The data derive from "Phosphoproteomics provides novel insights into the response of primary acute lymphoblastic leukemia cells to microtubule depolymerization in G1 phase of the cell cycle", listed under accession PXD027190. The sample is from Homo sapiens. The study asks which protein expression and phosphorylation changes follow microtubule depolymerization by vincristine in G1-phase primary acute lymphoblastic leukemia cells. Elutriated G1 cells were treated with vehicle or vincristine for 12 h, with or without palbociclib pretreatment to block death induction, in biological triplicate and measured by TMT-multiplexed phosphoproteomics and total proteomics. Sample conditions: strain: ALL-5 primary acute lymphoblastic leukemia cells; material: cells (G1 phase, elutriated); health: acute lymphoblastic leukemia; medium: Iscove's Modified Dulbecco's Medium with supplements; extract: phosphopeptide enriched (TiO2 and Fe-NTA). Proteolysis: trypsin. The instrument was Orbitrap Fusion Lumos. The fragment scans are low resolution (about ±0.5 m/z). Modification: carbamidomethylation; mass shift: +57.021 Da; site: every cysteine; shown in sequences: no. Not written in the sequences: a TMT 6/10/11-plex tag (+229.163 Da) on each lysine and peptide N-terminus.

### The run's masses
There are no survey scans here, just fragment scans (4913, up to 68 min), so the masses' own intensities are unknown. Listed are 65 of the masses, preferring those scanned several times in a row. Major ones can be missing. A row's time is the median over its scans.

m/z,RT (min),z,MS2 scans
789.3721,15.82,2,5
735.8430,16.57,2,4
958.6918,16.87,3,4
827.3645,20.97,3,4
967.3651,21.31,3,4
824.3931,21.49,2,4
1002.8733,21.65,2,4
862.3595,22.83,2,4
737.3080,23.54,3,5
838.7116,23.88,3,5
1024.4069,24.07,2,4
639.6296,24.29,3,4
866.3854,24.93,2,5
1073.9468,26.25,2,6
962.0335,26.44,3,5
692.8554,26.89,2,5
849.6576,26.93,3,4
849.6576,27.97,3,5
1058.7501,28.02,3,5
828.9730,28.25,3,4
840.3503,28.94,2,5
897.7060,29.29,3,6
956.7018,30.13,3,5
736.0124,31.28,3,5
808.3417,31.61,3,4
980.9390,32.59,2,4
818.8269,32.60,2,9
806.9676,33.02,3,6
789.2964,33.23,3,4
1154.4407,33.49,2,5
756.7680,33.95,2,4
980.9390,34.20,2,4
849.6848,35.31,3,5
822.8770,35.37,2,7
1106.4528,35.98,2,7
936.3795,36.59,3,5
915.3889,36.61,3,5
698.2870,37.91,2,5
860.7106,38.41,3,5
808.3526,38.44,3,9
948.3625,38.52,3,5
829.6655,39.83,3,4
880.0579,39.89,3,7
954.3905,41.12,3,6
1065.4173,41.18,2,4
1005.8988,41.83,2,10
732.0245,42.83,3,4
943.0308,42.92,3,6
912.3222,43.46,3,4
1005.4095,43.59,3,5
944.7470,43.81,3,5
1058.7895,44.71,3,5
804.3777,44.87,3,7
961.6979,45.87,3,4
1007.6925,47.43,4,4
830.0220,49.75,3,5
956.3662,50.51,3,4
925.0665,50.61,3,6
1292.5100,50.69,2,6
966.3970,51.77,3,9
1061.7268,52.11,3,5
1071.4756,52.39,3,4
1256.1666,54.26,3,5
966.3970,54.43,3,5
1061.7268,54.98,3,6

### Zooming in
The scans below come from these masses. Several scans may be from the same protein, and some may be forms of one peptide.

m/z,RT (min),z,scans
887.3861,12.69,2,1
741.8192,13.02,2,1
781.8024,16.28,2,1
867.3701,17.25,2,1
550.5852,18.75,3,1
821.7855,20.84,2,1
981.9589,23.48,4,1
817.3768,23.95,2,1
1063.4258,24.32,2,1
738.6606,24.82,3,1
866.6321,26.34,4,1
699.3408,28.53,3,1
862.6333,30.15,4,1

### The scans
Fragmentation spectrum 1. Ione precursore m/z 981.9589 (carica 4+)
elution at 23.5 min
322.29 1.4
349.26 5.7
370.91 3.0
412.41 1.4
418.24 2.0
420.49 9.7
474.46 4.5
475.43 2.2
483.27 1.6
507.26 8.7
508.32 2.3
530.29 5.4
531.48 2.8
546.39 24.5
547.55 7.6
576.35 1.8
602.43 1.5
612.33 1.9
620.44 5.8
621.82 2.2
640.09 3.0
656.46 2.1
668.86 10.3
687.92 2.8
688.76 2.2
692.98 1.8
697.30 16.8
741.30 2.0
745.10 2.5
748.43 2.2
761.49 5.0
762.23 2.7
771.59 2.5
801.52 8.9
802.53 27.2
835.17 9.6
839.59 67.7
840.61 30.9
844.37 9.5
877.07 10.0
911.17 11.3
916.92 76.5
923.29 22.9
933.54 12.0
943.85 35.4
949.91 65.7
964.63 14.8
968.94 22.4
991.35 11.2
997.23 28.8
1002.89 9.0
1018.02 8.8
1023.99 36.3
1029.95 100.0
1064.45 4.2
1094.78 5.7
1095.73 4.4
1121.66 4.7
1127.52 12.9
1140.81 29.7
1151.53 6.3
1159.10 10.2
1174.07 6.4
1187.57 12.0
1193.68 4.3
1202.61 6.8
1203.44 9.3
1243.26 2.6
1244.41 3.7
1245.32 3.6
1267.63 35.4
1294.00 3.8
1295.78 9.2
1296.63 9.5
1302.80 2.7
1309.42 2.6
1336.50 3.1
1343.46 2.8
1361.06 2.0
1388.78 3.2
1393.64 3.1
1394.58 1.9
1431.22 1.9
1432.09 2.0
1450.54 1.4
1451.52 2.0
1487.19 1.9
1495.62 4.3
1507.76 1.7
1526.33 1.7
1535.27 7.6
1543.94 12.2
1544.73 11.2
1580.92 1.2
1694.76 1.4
Annotation: y3 +SSR (349.26), y5 +SA (507.26), y6 +L (620.44), y7 +Q (748.43), y8 +S (835.17), y12 (1151.53), y15^2+ +GPS (697.30), y16^2+ +E (761.49), y18^2+ +GK (968.94), y23^2+ (1302.80), y28^2+ (1543.94), y31^3+ +PPV (1127.52), b2 +TS (418.24), b3 +Q (546.39), b6 +PPV (839.59), b8 +PQ (1064.45), b9 +G (1121.66), b14 (1694.76), b17^2+ +S[Phospho]QG (1023.99), b18^2+ +K (1202.61), b20^2+ +EG (1295.78), y9-NH3 (933.54), y25-H2O^2+ (1393.64), y27-H3PO4^3+ (964.63), b6^2+ or y4 (420.49), y5 isotope (508.32), b3 isotope (547.55), b6 isotope (840.61)
First choice: TSQPPVPQGEAEEDS[Phospho]QGKEGPSGSGDSQLSASSR (confidence 85%) or TSQPPVPQGEAEEDSQGKEGPS[Phospho]GSGDSQLSASSR (confidence 15%)
These differ only in where the modification sits.

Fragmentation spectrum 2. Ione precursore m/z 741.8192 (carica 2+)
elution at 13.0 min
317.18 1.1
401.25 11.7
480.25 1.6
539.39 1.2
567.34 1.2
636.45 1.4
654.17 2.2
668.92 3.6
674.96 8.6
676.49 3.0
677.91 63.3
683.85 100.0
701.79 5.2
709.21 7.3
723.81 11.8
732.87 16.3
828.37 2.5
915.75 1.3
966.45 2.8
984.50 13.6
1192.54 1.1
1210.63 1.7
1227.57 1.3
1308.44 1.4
Annotation: y3 +PER (401.25), b1 +S (317.18), b2 +Y (480.25), b3 +S (567.34), b4 +S (654.17), b6 +SS (828.37), b10 (1308.44), b8-H3PO4 (984.50), b10-H3PO4 (1210.63), p-H2O^2+ (732.87)
First choice: SYSSSSSS[Phospho]PER (confidence 95%)

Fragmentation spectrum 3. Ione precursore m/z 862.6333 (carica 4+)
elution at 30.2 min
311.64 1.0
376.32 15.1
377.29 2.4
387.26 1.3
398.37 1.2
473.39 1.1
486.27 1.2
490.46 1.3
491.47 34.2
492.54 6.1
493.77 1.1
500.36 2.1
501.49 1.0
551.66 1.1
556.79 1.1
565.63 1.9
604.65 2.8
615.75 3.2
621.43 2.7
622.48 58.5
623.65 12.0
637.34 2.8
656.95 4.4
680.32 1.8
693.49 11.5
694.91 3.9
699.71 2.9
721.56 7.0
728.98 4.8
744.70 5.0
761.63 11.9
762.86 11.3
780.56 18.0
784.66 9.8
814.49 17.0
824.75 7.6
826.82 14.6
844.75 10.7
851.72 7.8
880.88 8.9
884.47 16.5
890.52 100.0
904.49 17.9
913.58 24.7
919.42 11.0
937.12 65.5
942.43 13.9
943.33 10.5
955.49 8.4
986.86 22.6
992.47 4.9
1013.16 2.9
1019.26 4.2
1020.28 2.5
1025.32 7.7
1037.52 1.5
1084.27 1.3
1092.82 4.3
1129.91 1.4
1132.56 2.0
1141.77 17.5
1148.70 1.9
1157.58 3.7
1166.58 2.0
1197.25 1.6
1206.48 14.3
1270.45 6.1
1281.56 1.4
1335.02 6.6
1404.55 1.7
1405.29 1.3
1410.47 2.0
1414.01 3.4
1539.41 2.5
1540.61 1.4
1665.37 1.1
Annotation: y1 +K (376.32), y2 +D (491.47), y3 +M (622.48), y4 +A (693.49), y5 +S (780.56), y10^2+ (826.82), y13^2+ +GSL (955.49), y13^3+ (637.34), b5 (814.49), b6 +Q (942.43), b10 (1410.47), b17^2+ (1206.48), b18^2+ +Q (1270.45), b19^2+ +E (1335.02), b21^2+ +SA (1414.01), y17-H3PO4^3+ (784.66), b3-H3PO4 (500.36), b16-H3PO4^2+ (1092.82), b16^2+ or y16^2+ (1141.77), y1 isotope (377.29), y2 isotope (492.54), y3 isotope (623.65), b6 isotope (943.33)
First choice: NS[Phospho]STDQGS[Phospho]DEEGSLQKEQESAMDK (confidence 40%) or NSS[Phospho]TDQGS[Phospho]DEEGSLQKEQESAMDK (confidence 35%) or NSST[Phospho]DQGS[Phospho]DEEGSLQKEQESAMDK (confidence 10%)
These differ only in where the modification sits.

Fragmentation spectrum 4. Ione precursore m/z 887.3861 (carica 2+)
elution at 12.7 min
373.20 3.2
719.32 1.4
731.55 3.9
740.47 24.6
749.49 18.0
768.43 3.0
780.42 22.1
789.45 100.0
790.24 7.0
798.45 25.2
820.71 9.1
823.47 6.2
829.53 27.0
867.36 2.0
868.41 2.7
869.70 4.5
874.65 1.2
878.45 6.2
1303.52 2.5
Annotation: y3 +PTR (373.20), y6-H2O (749.49), b5-NH3 (823.47), b9-H3PO4 (1303.52), p-H2O^2+ (878.45)
First choice: RS[Phospho]SLSS[Phospho]RGT[Phospho]PTR (confidence 10%) or RS[Phospho]SLS[Phospho]SRGT[Phospho]PTR (confidence 10%) or RS[Phospho]S[Phospho]LSSRGT[Phospho]PTR (confidence 10%) or RSS[Phospho]LSS[Phospho]RGT[Phospho]PTR (confidence 10%) or none of these (confidence 60%)
These differ only in where the modification sits.

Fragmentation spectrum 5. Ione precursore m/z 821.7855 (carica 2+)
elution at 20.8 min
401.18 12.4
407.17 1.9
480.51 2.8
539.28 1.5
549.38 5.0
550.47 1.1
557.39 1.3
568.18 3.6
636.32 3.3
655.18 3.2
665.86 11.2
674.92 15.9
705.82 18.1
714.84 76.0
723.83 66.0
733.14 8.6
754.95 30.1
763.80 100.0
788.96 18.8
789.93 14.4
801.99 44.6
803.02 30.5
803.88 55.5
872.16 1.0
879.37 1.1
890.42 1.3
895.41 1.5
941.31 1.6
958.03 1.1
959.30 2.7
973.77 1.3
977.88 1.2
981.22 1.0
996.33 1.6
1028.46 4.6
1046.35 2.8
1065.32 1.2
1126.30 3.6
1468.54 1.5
Annotation: y3 +PER (401.18), y4 +S[Phospho] (568.18), y5 +S (655.18), b2 +SY (480.51), y5-H3PO4 (557.39), y9-H3PO4 (1065.32), b3-H3PO4 (549.38), b4-H3PO4 (636.32), b6-H3PO4 (890.42), b3-H3PO4 isotope (550.47)
First choice: SYS[Phospho]SS[Phospho]SSS[Phospho]PER (confidence 50%) or SYS[Phospho]SSS[Phospho]SS[Phospho]PER (confidence 25%) or S[Phospho]YSSS[Phospho]SSS[Phospho]PER (confidence 5%) or none of these (confidence 20%)
These differ only in where the modification sits.

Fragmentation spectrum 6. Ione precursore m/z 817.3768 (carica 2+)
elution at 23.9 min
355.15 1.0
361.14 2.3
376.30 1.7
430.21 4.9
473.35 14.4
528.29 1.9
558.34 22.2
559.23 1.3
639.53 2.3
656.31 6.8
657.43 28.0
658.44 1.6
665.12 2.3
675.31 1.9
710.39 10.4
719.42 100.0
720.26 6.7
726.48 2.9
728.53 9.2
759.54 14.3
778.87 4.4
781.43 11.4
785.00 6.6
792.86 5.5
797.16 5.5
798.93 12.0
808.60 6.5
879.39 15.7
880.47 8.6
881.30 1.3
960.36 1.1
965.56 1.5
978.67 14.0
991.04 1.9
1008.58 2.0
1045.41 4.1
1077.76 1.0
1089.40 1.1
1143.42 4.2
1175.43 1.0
Annotation: y1 +K (376.30), y2 +P (473.35), y4 +PS (657.43), y7 +PGS[Phospho] (978.67), b1 +M (361.14), b3 +S[Phospho]Q (656.31), y5-H3PO4 (726.48), y8-H3PO4 (1008.58), b2-H3PO4 (430.21), b3-H3PO4 (558.34), b6-H3PO4 (879.39), b8-H2O (1143.42), p-H2O^2+ (808.60), b3-H3PO4 isotope (559.23), y4 isotope (658.44)
First choice: MS[Phospho]QPGS[Phospho]PSPK (confidence 90%) or MS[Phospho]QPGSPS[Phospho]PK (confidence 5%)
These differ only in where the modification sits.

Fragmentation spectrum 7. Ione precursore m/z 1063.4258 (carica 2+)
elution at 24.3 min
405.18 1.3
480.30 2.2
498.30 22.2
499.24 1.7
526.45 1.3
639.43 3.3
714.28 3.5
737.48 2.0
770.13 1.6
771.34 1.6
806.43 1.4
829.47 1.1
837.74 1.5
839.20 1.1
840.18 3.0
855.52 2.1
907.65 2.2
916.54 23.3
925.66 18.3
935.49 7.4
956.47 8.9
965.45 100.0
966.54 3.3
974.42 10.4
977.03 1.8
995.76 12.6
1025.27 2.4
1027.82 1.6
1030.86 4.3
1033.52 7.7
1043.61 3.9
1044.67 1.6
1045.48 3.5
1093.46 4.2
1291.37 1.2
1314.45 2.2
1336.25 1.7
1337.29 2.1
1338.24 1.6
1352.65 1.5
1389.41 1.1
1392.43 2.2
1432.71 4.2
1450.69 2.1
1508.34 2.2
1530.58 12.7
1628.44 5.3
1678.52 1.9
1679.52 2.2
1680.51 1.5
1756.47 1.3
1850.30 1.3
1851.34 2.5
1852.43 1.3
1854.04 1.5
Annotation: y4 (498.30), y6 +TD (714.28), y9 +PS[Phospho]D (1093.46), b4 (737.48), b6 +S[Phospho]E (1033.52), b11 (1628.44), y4-H2O (480.30), y9-H3PO4 (995.76), y11-H3PO4 (1291.37), b3-H3PO4 (526.45), b4-H3PO4 (639.43), b5-H3PO4 (806.43), b6-H3PO4 (935.49), b9-H3PO4 (1314.45), b11-H3PO4 (1530.58), y4 isotope (499.24)
First choice: RAS[Phospho]IS[Phospho]EPS[Phospho]DTDPEPR (confidence 70%) or none of these (confidence 30%)

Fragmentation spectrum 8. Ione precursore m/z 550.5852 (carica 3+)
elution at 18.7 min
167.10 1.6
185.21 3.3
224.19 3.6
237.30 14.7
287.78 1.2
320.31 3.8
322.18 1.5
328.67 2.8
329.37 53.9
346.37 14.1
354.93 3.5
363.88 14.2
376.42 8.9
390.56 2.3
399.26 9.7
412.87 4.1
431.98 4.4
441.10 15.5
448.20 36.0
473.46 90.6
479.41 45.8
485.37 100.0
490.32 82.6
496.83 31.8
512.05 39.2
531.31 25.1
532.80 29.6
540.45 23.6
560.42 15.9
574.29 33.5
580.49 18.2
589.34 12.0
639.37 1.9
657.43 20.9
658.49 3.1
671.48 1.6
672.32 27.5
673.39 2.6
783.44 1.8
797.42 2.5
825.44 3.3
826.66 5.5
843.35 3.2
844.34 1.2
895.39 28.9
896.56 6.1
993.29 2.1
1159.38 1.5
Compared with scan 6, the neutral mass is about 15.99 Da heavier. Shared peaks include that scan's y1, y2 and y4. Moved by the same mass: scan 6's b3 to 672.32.
Annotation: y1 +K (376.42), y2 +P (473.46), y2^2+ (237.30), y3 +S (560.42), y4 +P (657.43), y4^2+ (329.37), y5^2+ +S[Phospho] (412.87), b3 +M[Oxidation]S[Phospho]Q (672.32), b6 +PGS[Phospho] (993.29), y5-H3PO4^2+ (363.88), y6-H3PO4 (783.44), b3-H3PO4 (574.29), b4-H3PO4 (671.48), b6-H3PO4 (895.39), b6-H3PO4^2+ (448.20), b7-H3PO4^2+ (496.83), b8-H3PO4^2+ (540.45), b8-H2O^2+ (580.49), y7-H3PO4^2+ or y6^2+ (441.10), y4 isotope (658.49), b3 isotope (673.39), b6-H3PO4 isotope (896.56)
First choice: M[Oxidation]S[Phospho]QPGS[Phospho]PSPK (confidence 99%)

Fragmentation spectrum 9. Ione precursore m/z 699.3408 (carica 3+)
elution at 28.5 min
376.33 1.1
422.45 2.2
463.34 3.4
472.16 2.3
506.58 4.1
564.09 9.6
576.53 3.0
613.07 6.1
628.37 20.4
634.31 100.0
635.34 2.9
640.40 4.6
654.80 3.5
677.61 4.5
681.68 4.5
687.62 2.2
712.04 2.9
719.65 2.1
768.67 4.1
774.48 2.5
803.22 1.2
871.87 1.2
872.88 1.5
Annotation: y1 +K (376.33), y2 +S (463.34), y3 +L (576.53), b5 (687.62), b6^2+ +R (422.45), b7^2+ +V (472.16), b9^2+ +S[Phospho]D (613.07), b10^2+ +E (677.61), y5-H3PO4 (774.48), b8-H3PO4^2+ (506.58), b9-H3PO4^2+ (564.09), b10-H3PO4^2+ (628.37), b11-H3PO4^2+ (712.04), b12-H3PO4^2+ (768.67)
First choice: EGALSRVS[Phospho]DES[Phospho]LSK (confidence 75%) or EGALS[Phospho]RVSDES[Phospho]LSK (confidence 20%)
These differ only in where the modification sits.

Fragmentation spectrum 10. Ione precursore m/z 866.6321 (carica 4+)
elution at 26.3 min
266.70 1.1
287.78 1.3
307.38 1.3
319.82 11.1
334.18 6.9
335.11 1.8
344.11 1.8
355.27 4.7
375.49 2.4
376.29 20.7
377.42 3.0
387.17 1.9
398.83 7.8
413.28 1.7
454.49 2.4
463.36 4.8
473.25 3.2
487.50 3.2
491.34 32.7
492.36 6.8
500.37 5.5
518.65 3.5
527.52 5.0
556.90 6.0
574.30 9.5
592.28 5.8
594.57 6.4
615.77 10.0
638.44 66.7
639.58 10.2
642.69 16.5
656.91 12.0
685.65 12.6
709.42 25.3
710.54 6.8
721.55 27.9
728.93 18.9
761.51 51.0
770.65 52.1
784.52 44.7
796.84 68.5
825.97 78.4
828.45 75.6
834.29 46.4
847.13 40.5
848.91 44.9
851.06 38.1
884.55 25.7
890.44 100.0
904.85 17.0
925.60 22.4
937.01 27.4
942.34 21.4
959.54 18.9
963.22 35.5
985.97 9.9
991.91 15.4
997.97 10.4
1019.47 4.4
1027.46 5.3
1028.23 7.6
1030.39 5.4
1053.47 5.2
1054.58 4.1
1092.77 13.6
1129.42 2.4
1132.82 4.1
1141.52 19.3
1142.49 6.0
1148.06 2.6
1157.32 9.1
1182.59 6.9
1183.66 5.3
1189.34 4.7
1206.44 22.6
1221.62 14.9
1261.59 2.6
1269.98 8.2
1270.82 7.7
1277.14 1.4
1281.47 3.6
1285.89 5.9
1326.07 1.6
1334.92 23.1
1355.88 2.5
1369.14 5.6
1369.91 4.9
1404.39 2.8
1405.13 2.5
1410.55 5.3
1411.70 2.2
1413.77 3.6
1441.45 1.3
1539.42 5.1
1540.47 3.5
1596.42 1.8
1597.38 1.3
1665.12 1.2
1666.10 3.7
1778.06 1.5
Annotation: y1 +K (376.29), y2 +D (491.34), y3 +M[Oxidation] (638.44), y3^2+ (319.82), y4 +A (709.42), y4^2+ (355.27), y6 +ES (925.60), y6^2+ (463.36), y7 +Q (1053.47), y7^2+ (527.52), y8 +E (1182.59), y13^3+ (642.69), y14^2+ +E (1027.46), y14^3+ (685.65), y19^3+ (884.55), b6 (942.34), b9 +GS[Phospho]D (1281.47), b10 +E (1410.55), b11 +E (1539.42), b16^2+ (1141.52), b17^2+ +E (1206.44), b18^2+ +Q (1269.98), b19^2+ +E (1334.92), b21^2+ +SA (1413.77), y2-H2O (473.25), b2-H3PO4 (413.28), b10-H3PO4^2+ (656.91), b11-H3PO4^2+ (721.55), b17-H3PO4^2+ (1157.32), b19-H3PO4^2+ (1285.89), b20-H2O^2+ (1369.14), y9^2+ or b11^2+ (770.65), y13^2+ or b15^2+ (963.22), y1 isotope (377.42), y2 isotope (492.36), y3 isotope (639.58), y4 isotope (710.54), y7 isotope (1054.58), y8 isotope (1183.66), b10 isotope (1411.70), b11 isotope (1540.47)
First choice: NS[Phospho]STDQGS[Phospho]DEEGSLQKEQESAM[Oxidation]DK (confidence 30%) or NSS[Phospho]TDQGS[Phospho]DEEGSLQKEQESAM[Oxidation]DK (confidence 25%) or NSST[Phospho]DQGS[Phospho]DEEGSLQKEQESAM[Oxidation]DK (confidence 15%) or NS[Phospho]S[Phospho]TDQGSDEEGSLQKEQESAM[Oxidation]DK (confidence 10%) or none of these (confidence 20%)
These differ only in where the modification sits.

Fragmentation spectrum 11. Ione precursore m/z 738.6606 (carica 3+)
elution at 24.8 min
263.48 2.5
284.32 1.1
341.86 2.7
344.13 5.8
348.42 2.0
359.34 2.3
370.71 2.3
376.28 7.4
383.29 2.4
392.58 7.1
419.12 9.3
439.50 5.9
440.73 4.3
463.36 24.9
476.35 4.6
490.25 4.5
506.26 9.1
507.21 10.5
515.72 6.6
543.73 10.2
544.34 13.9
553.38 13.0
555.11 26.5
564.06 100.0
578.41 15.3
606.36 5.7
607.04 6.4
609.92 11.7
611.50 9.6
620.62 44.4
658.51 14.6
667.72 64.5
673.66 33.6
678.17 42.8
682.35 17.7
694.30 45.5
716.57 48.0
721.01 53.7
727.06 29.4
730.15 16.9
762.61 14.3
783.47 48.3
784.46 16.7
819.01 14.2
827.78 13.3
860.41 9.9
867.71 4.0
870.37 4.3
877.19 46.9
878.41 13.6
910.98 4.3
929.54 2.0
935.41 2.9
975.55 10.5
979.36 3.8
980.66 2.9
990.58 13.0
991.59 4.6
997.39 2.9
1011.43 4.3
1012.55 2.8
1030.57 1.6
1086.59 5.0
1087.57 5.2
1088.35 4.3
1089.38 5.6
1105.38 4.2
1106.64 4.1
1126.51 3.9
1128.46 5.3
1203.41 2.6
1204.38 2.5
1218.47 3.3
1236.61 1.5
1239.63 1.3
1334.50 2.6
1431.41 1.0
Annotation: y1 +K (376.28), y2 +S (463.36), y3 +D (578.41), y5 +S[Phospho]D (860.41), y6 +D (975.55), y9 +MDI (1334.50), y9^2+ (667.72), y10^2+ +P (716.57), b3 +EGH (553.38), b4 +E (682.35), b4^2+ (341.86), b5 +T (783.47), b7 +PM (1011.43), b7^2+ (506.26), b8 +D (1126.51), b8^2+ (564.06), b9 +I (1239.63), b9^2+ (620.62), b10^2+ +D (678.17), b12^2+ +S[Phospho]D (819.01), y6-H3PO4^2+ (439.50), y7-H3PO4 (990.58), y9-H3PO4 (1236.61), b8-H2O^2+ (555.11), b9-H2O^2+ (611.50), b13-H3PO4^2+ (827.78), b14-H2O^2+ (910.98), b5 isotope (784.46), y7-H3PO4 isotope (991.59), b7 isotope (1012.55)
First choice: EGHETPMDIDS[Phospho]DDSK (confidence 95%)

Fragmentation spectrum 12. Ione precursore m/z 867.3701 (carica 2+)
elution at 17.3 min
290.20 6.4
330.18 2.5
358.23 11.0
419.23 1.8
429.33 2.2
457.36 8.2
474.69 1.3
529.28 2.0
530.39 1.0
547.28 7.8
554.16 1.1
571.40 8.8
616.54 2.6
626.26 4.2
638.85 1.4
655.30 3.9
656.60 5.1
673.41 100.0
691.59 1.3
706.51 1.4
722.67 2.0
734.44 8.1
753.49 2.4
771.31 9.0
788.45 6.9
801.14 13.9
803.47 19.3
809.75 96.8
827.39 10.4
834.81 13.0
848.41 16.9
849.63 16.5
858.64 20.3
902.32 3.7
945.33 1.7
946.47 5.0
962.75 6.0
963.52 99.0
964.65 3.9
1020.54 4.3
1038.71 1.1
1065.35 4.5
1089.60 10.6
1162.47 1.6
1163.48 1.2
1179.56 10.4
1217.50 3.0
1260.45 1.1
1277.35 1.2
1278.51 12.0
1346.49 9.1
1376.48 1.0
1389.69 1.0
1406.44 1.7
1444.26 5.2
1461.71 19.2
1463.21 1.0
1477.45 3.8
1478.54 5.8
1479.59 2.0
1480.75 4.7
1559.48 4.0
Annotation: y2 +DR (290.20), y3 +E (419.23), y4 +Q (547.28), y6 +GS[Phospho] (771.31), b1 +Q (358.23), b2 +V (457.36), b3 +N (571.40), b4 +Y (734.44), b5 +N (848.41), b6 +D (963.52), b7 +G (1020.54), y6-H3PO4 (673.41), y7-H3PO4 (788.45), y8-H3PO4 (902.32), y9-H3PO4 (1065.35), y10-H3PO4 (1179.56), y11-H3PO4 (1278.51), b6-NH3 (946.47), b8-H3PO4 (1089.60), b9-H3PO4 (1217.50), b11-H3PO4 (1461.71), a1 (330.18), a2 (429.33), p-H2O^2+ (858.64), b6 isotope (964.65)
First choice: QVNYNDGS[Phospho]QEDR (confidence 99%)

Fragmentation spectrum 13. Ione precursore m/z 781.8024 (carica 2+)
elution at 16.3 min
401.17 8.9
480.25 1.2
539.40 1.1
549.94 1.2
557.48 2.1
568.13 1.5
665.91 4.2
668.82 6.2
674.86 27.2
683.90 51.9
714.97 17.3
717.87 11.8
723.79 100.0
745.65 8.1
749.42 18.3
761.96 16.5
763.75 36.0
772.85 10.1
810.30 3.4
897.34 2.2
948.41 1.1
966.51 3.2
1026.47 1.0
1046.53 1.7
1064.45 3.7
Annotation: y3 +PER (401.17), y4 +S[Phospho] (568.13), b2 +SY (480.25), y5-H3PO4 (557.48), b6-H3PO4 (810.30), b7-H3PO4 (897.34), b8-H3PO4 (1064.45), p-H2O^2+ (772.85)
First choice: SYS[Phospho]SSSSS[Phospho]PER (confidence 30%) or SYSS[Phospho]SSSS[Phospho]PER (confidence 30%) or SYSSS[Phospho]SSS[Phospho]PER (confidence 15%) or SYSSSS[Phospho]SS[Phospho]PER (confidence 10%) or none of these (confidence 15%)
These differ only in where the modification sits.

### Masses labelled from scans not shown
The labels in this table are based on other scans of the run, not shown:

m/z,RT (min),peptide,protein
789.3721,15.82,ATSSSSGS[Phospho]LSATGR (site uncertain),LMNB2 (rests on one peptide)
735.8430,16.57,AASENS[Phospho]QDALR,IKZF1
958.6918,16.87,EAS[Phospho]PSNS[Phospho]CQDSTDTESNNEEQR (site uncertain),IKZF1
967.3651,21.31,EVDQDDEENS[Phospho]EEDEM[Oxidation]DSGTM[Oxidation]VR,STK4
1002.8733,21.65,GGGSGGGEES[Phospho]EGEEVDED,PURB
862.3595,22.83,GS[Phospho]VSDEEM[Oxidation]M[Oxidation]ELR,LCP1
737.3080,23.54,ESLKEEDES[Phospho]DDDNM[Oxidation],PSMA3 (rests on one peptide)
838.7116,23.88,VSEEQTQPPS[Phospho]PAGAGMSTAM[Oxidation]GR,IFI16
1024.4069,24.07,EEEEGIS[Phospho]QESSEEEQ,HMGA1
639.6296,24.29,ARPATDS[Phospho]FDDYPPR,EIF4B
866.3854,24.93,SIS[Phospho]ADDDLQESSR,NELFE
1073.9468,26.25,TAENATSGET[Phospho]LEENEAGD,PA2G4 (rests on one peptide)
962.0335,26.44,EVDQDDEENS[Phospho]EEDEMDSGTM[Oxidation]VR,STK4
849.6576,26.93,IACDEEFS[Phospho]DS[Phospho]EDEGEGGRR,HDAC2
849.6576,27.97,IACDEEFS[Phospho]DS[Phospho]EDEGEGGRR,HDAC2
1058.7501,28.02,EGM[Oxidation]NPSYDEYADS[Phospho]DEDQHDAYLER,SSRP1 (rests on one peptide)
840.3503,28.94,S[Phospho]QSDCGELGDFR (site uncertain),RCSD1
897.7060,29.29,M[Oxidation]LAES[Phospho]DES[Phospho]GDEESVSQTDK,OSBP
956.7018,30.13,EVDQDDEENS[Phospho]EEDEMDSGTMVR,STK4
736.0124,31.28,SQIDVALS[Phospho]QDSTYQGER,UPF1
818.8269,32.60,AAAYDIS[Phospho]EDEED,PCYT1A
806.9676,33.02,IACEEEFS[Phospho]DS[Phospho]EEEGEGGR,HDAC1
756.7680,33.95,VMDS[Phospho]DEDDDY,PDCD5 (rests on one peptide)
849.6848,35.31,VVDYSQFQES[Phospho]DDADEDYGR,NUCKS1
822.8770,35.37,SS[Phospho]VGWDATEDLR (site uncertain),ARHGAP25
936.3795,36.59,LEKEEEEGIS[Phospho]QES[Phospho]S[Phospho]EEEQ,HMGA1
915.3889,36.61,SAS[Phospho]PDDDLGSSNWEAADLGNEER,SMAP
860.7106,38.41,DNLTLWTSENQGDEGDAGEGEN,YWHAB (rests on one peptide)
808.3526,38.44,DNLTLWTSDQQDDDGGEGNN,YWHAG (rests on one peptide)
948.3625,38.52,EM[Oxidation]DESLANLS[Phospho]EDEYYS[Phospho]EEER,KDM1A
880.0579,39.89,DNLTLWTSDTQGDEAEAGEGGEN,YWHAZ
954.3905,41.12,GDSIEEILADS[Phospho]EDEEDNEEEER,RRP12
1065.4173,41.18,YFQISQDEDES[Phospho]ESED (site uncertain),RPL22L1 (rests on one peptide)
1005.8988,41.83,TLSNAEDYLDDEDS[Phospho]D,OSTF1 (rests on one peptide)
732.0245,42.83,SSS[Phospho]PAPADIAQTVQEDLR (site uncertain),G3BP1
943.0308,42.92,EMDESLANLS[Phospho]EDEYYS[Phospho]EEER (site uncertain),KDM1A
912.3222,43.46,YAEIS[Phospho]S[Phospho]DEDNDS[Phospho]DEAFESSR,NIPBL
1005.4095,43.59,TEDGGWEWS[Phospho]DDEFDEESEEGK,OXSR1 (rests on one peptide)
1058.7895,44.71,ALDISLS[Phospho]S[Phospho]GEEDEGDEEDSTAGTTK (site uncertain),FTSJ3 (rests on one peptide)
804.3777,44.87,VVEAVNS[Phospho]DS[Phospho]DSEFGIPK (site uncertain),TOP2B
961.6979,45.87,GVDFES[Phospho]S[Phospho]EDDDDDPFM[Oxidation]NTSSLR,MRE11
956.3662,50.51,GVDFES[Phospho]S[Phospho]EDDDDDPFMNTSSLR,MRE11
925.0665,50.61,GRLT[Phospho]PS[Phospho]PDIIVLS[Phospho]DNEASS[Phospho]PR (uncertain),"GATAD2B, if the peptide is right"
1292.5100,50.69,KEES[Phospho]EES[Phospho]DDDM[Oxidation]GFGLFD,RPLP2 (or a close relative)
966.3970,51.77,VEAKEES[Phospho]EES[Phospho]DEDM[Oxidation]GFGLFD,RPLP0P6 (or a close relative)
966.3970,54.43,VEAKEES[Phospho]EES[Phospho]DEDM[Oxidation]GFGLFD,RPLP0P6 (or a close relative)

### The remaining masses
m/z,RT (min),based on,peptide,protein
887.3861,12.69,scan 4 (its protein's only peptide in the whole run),RS[Phospho]SLSS[Phospho]RGT[Phospho]PTR (only a guess),"NUP133, if the peptide is right (rests on one peptide)"
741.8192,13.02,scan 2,SYSSSSSS[Phospho]PER,ZRANB2
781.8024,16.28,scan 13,SYS[Phospho]SSSSS[Phospho]PER (site uncertain),ZRANB2
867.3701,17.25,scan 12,QVNYNDGS[Phospho]QEDR,CHD4
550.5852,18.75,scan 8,M[Oxidation]S[Phospho]QPGS[Phospho]PSPK,CHD4
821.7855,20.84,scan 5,SYS[Phospho]SS[Phospho]SSS[Phospho]PER (only a guess),"ZRANB2, if the peptide is right"
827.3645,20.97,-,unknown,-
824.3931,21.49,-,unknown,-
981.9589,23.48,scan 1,TSQPPVPQGEAEEDS[Phospho]QGKEGPSGSGDSQLSASSR (site uncertain),GTF3C1
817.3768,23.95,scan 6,MS[Phospho]QPGS[Phospho]PSPK (site uncertain),CHD4
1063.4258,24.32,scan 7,RAS[Phospho]IS[Phospho]EPS[Phospho]DTDPEPR (uncertain),"STK11IP, if the peptide is right"
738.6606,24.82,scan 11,EGHETPMDIDS[Phospho]DDSK,DTX3L
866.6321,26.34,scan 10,NS[Phospho]STDQGS[Phospho]DEEGSLQKEQESAM[Oxidation]DK (only a guess),"GTF3C1, if the peptide is right"
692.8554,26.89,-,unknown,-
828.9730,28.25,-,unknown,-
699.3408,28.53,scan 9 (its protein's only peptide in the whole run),EGALSRVS[Phospho]DES[Phospho]LSK (site uncertain),SLC20A2 (rests on one peptide)
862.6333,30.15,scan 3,NS[Phospho]STDQGS[Phospho]DEEGSLQKEQESAMDK (site uncertain),GTF3C1
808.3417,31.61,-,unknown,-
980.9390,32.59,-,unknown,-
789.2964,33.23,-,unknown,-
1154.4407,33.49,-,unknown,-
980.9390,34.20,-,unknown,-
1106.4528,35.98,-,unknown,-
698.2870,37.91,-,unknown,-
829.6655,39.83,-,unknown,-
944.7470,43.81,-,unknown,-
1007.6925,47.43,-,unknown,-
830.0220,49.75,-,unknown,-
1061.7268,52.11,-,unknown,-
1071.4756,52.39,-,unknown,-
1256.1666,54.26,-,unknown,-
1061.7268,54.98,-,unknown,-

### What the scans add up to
- Scans 1 and 3: 2 peptides of General transcription factor 3C polypeptide 1 (GTF3C1, Q12789). These scans cover residues 725-758 and 1061-1084 of its 2109 residues. Scan 10 may belong here too.
- Scans 6, 8 and 12: 2 peptides of Chromodomain-helicase-DNA-binding protein 4 (CHD4, Q14839). These scans cover residues 1342-1353 and 1530-1539 of its 1912 residues.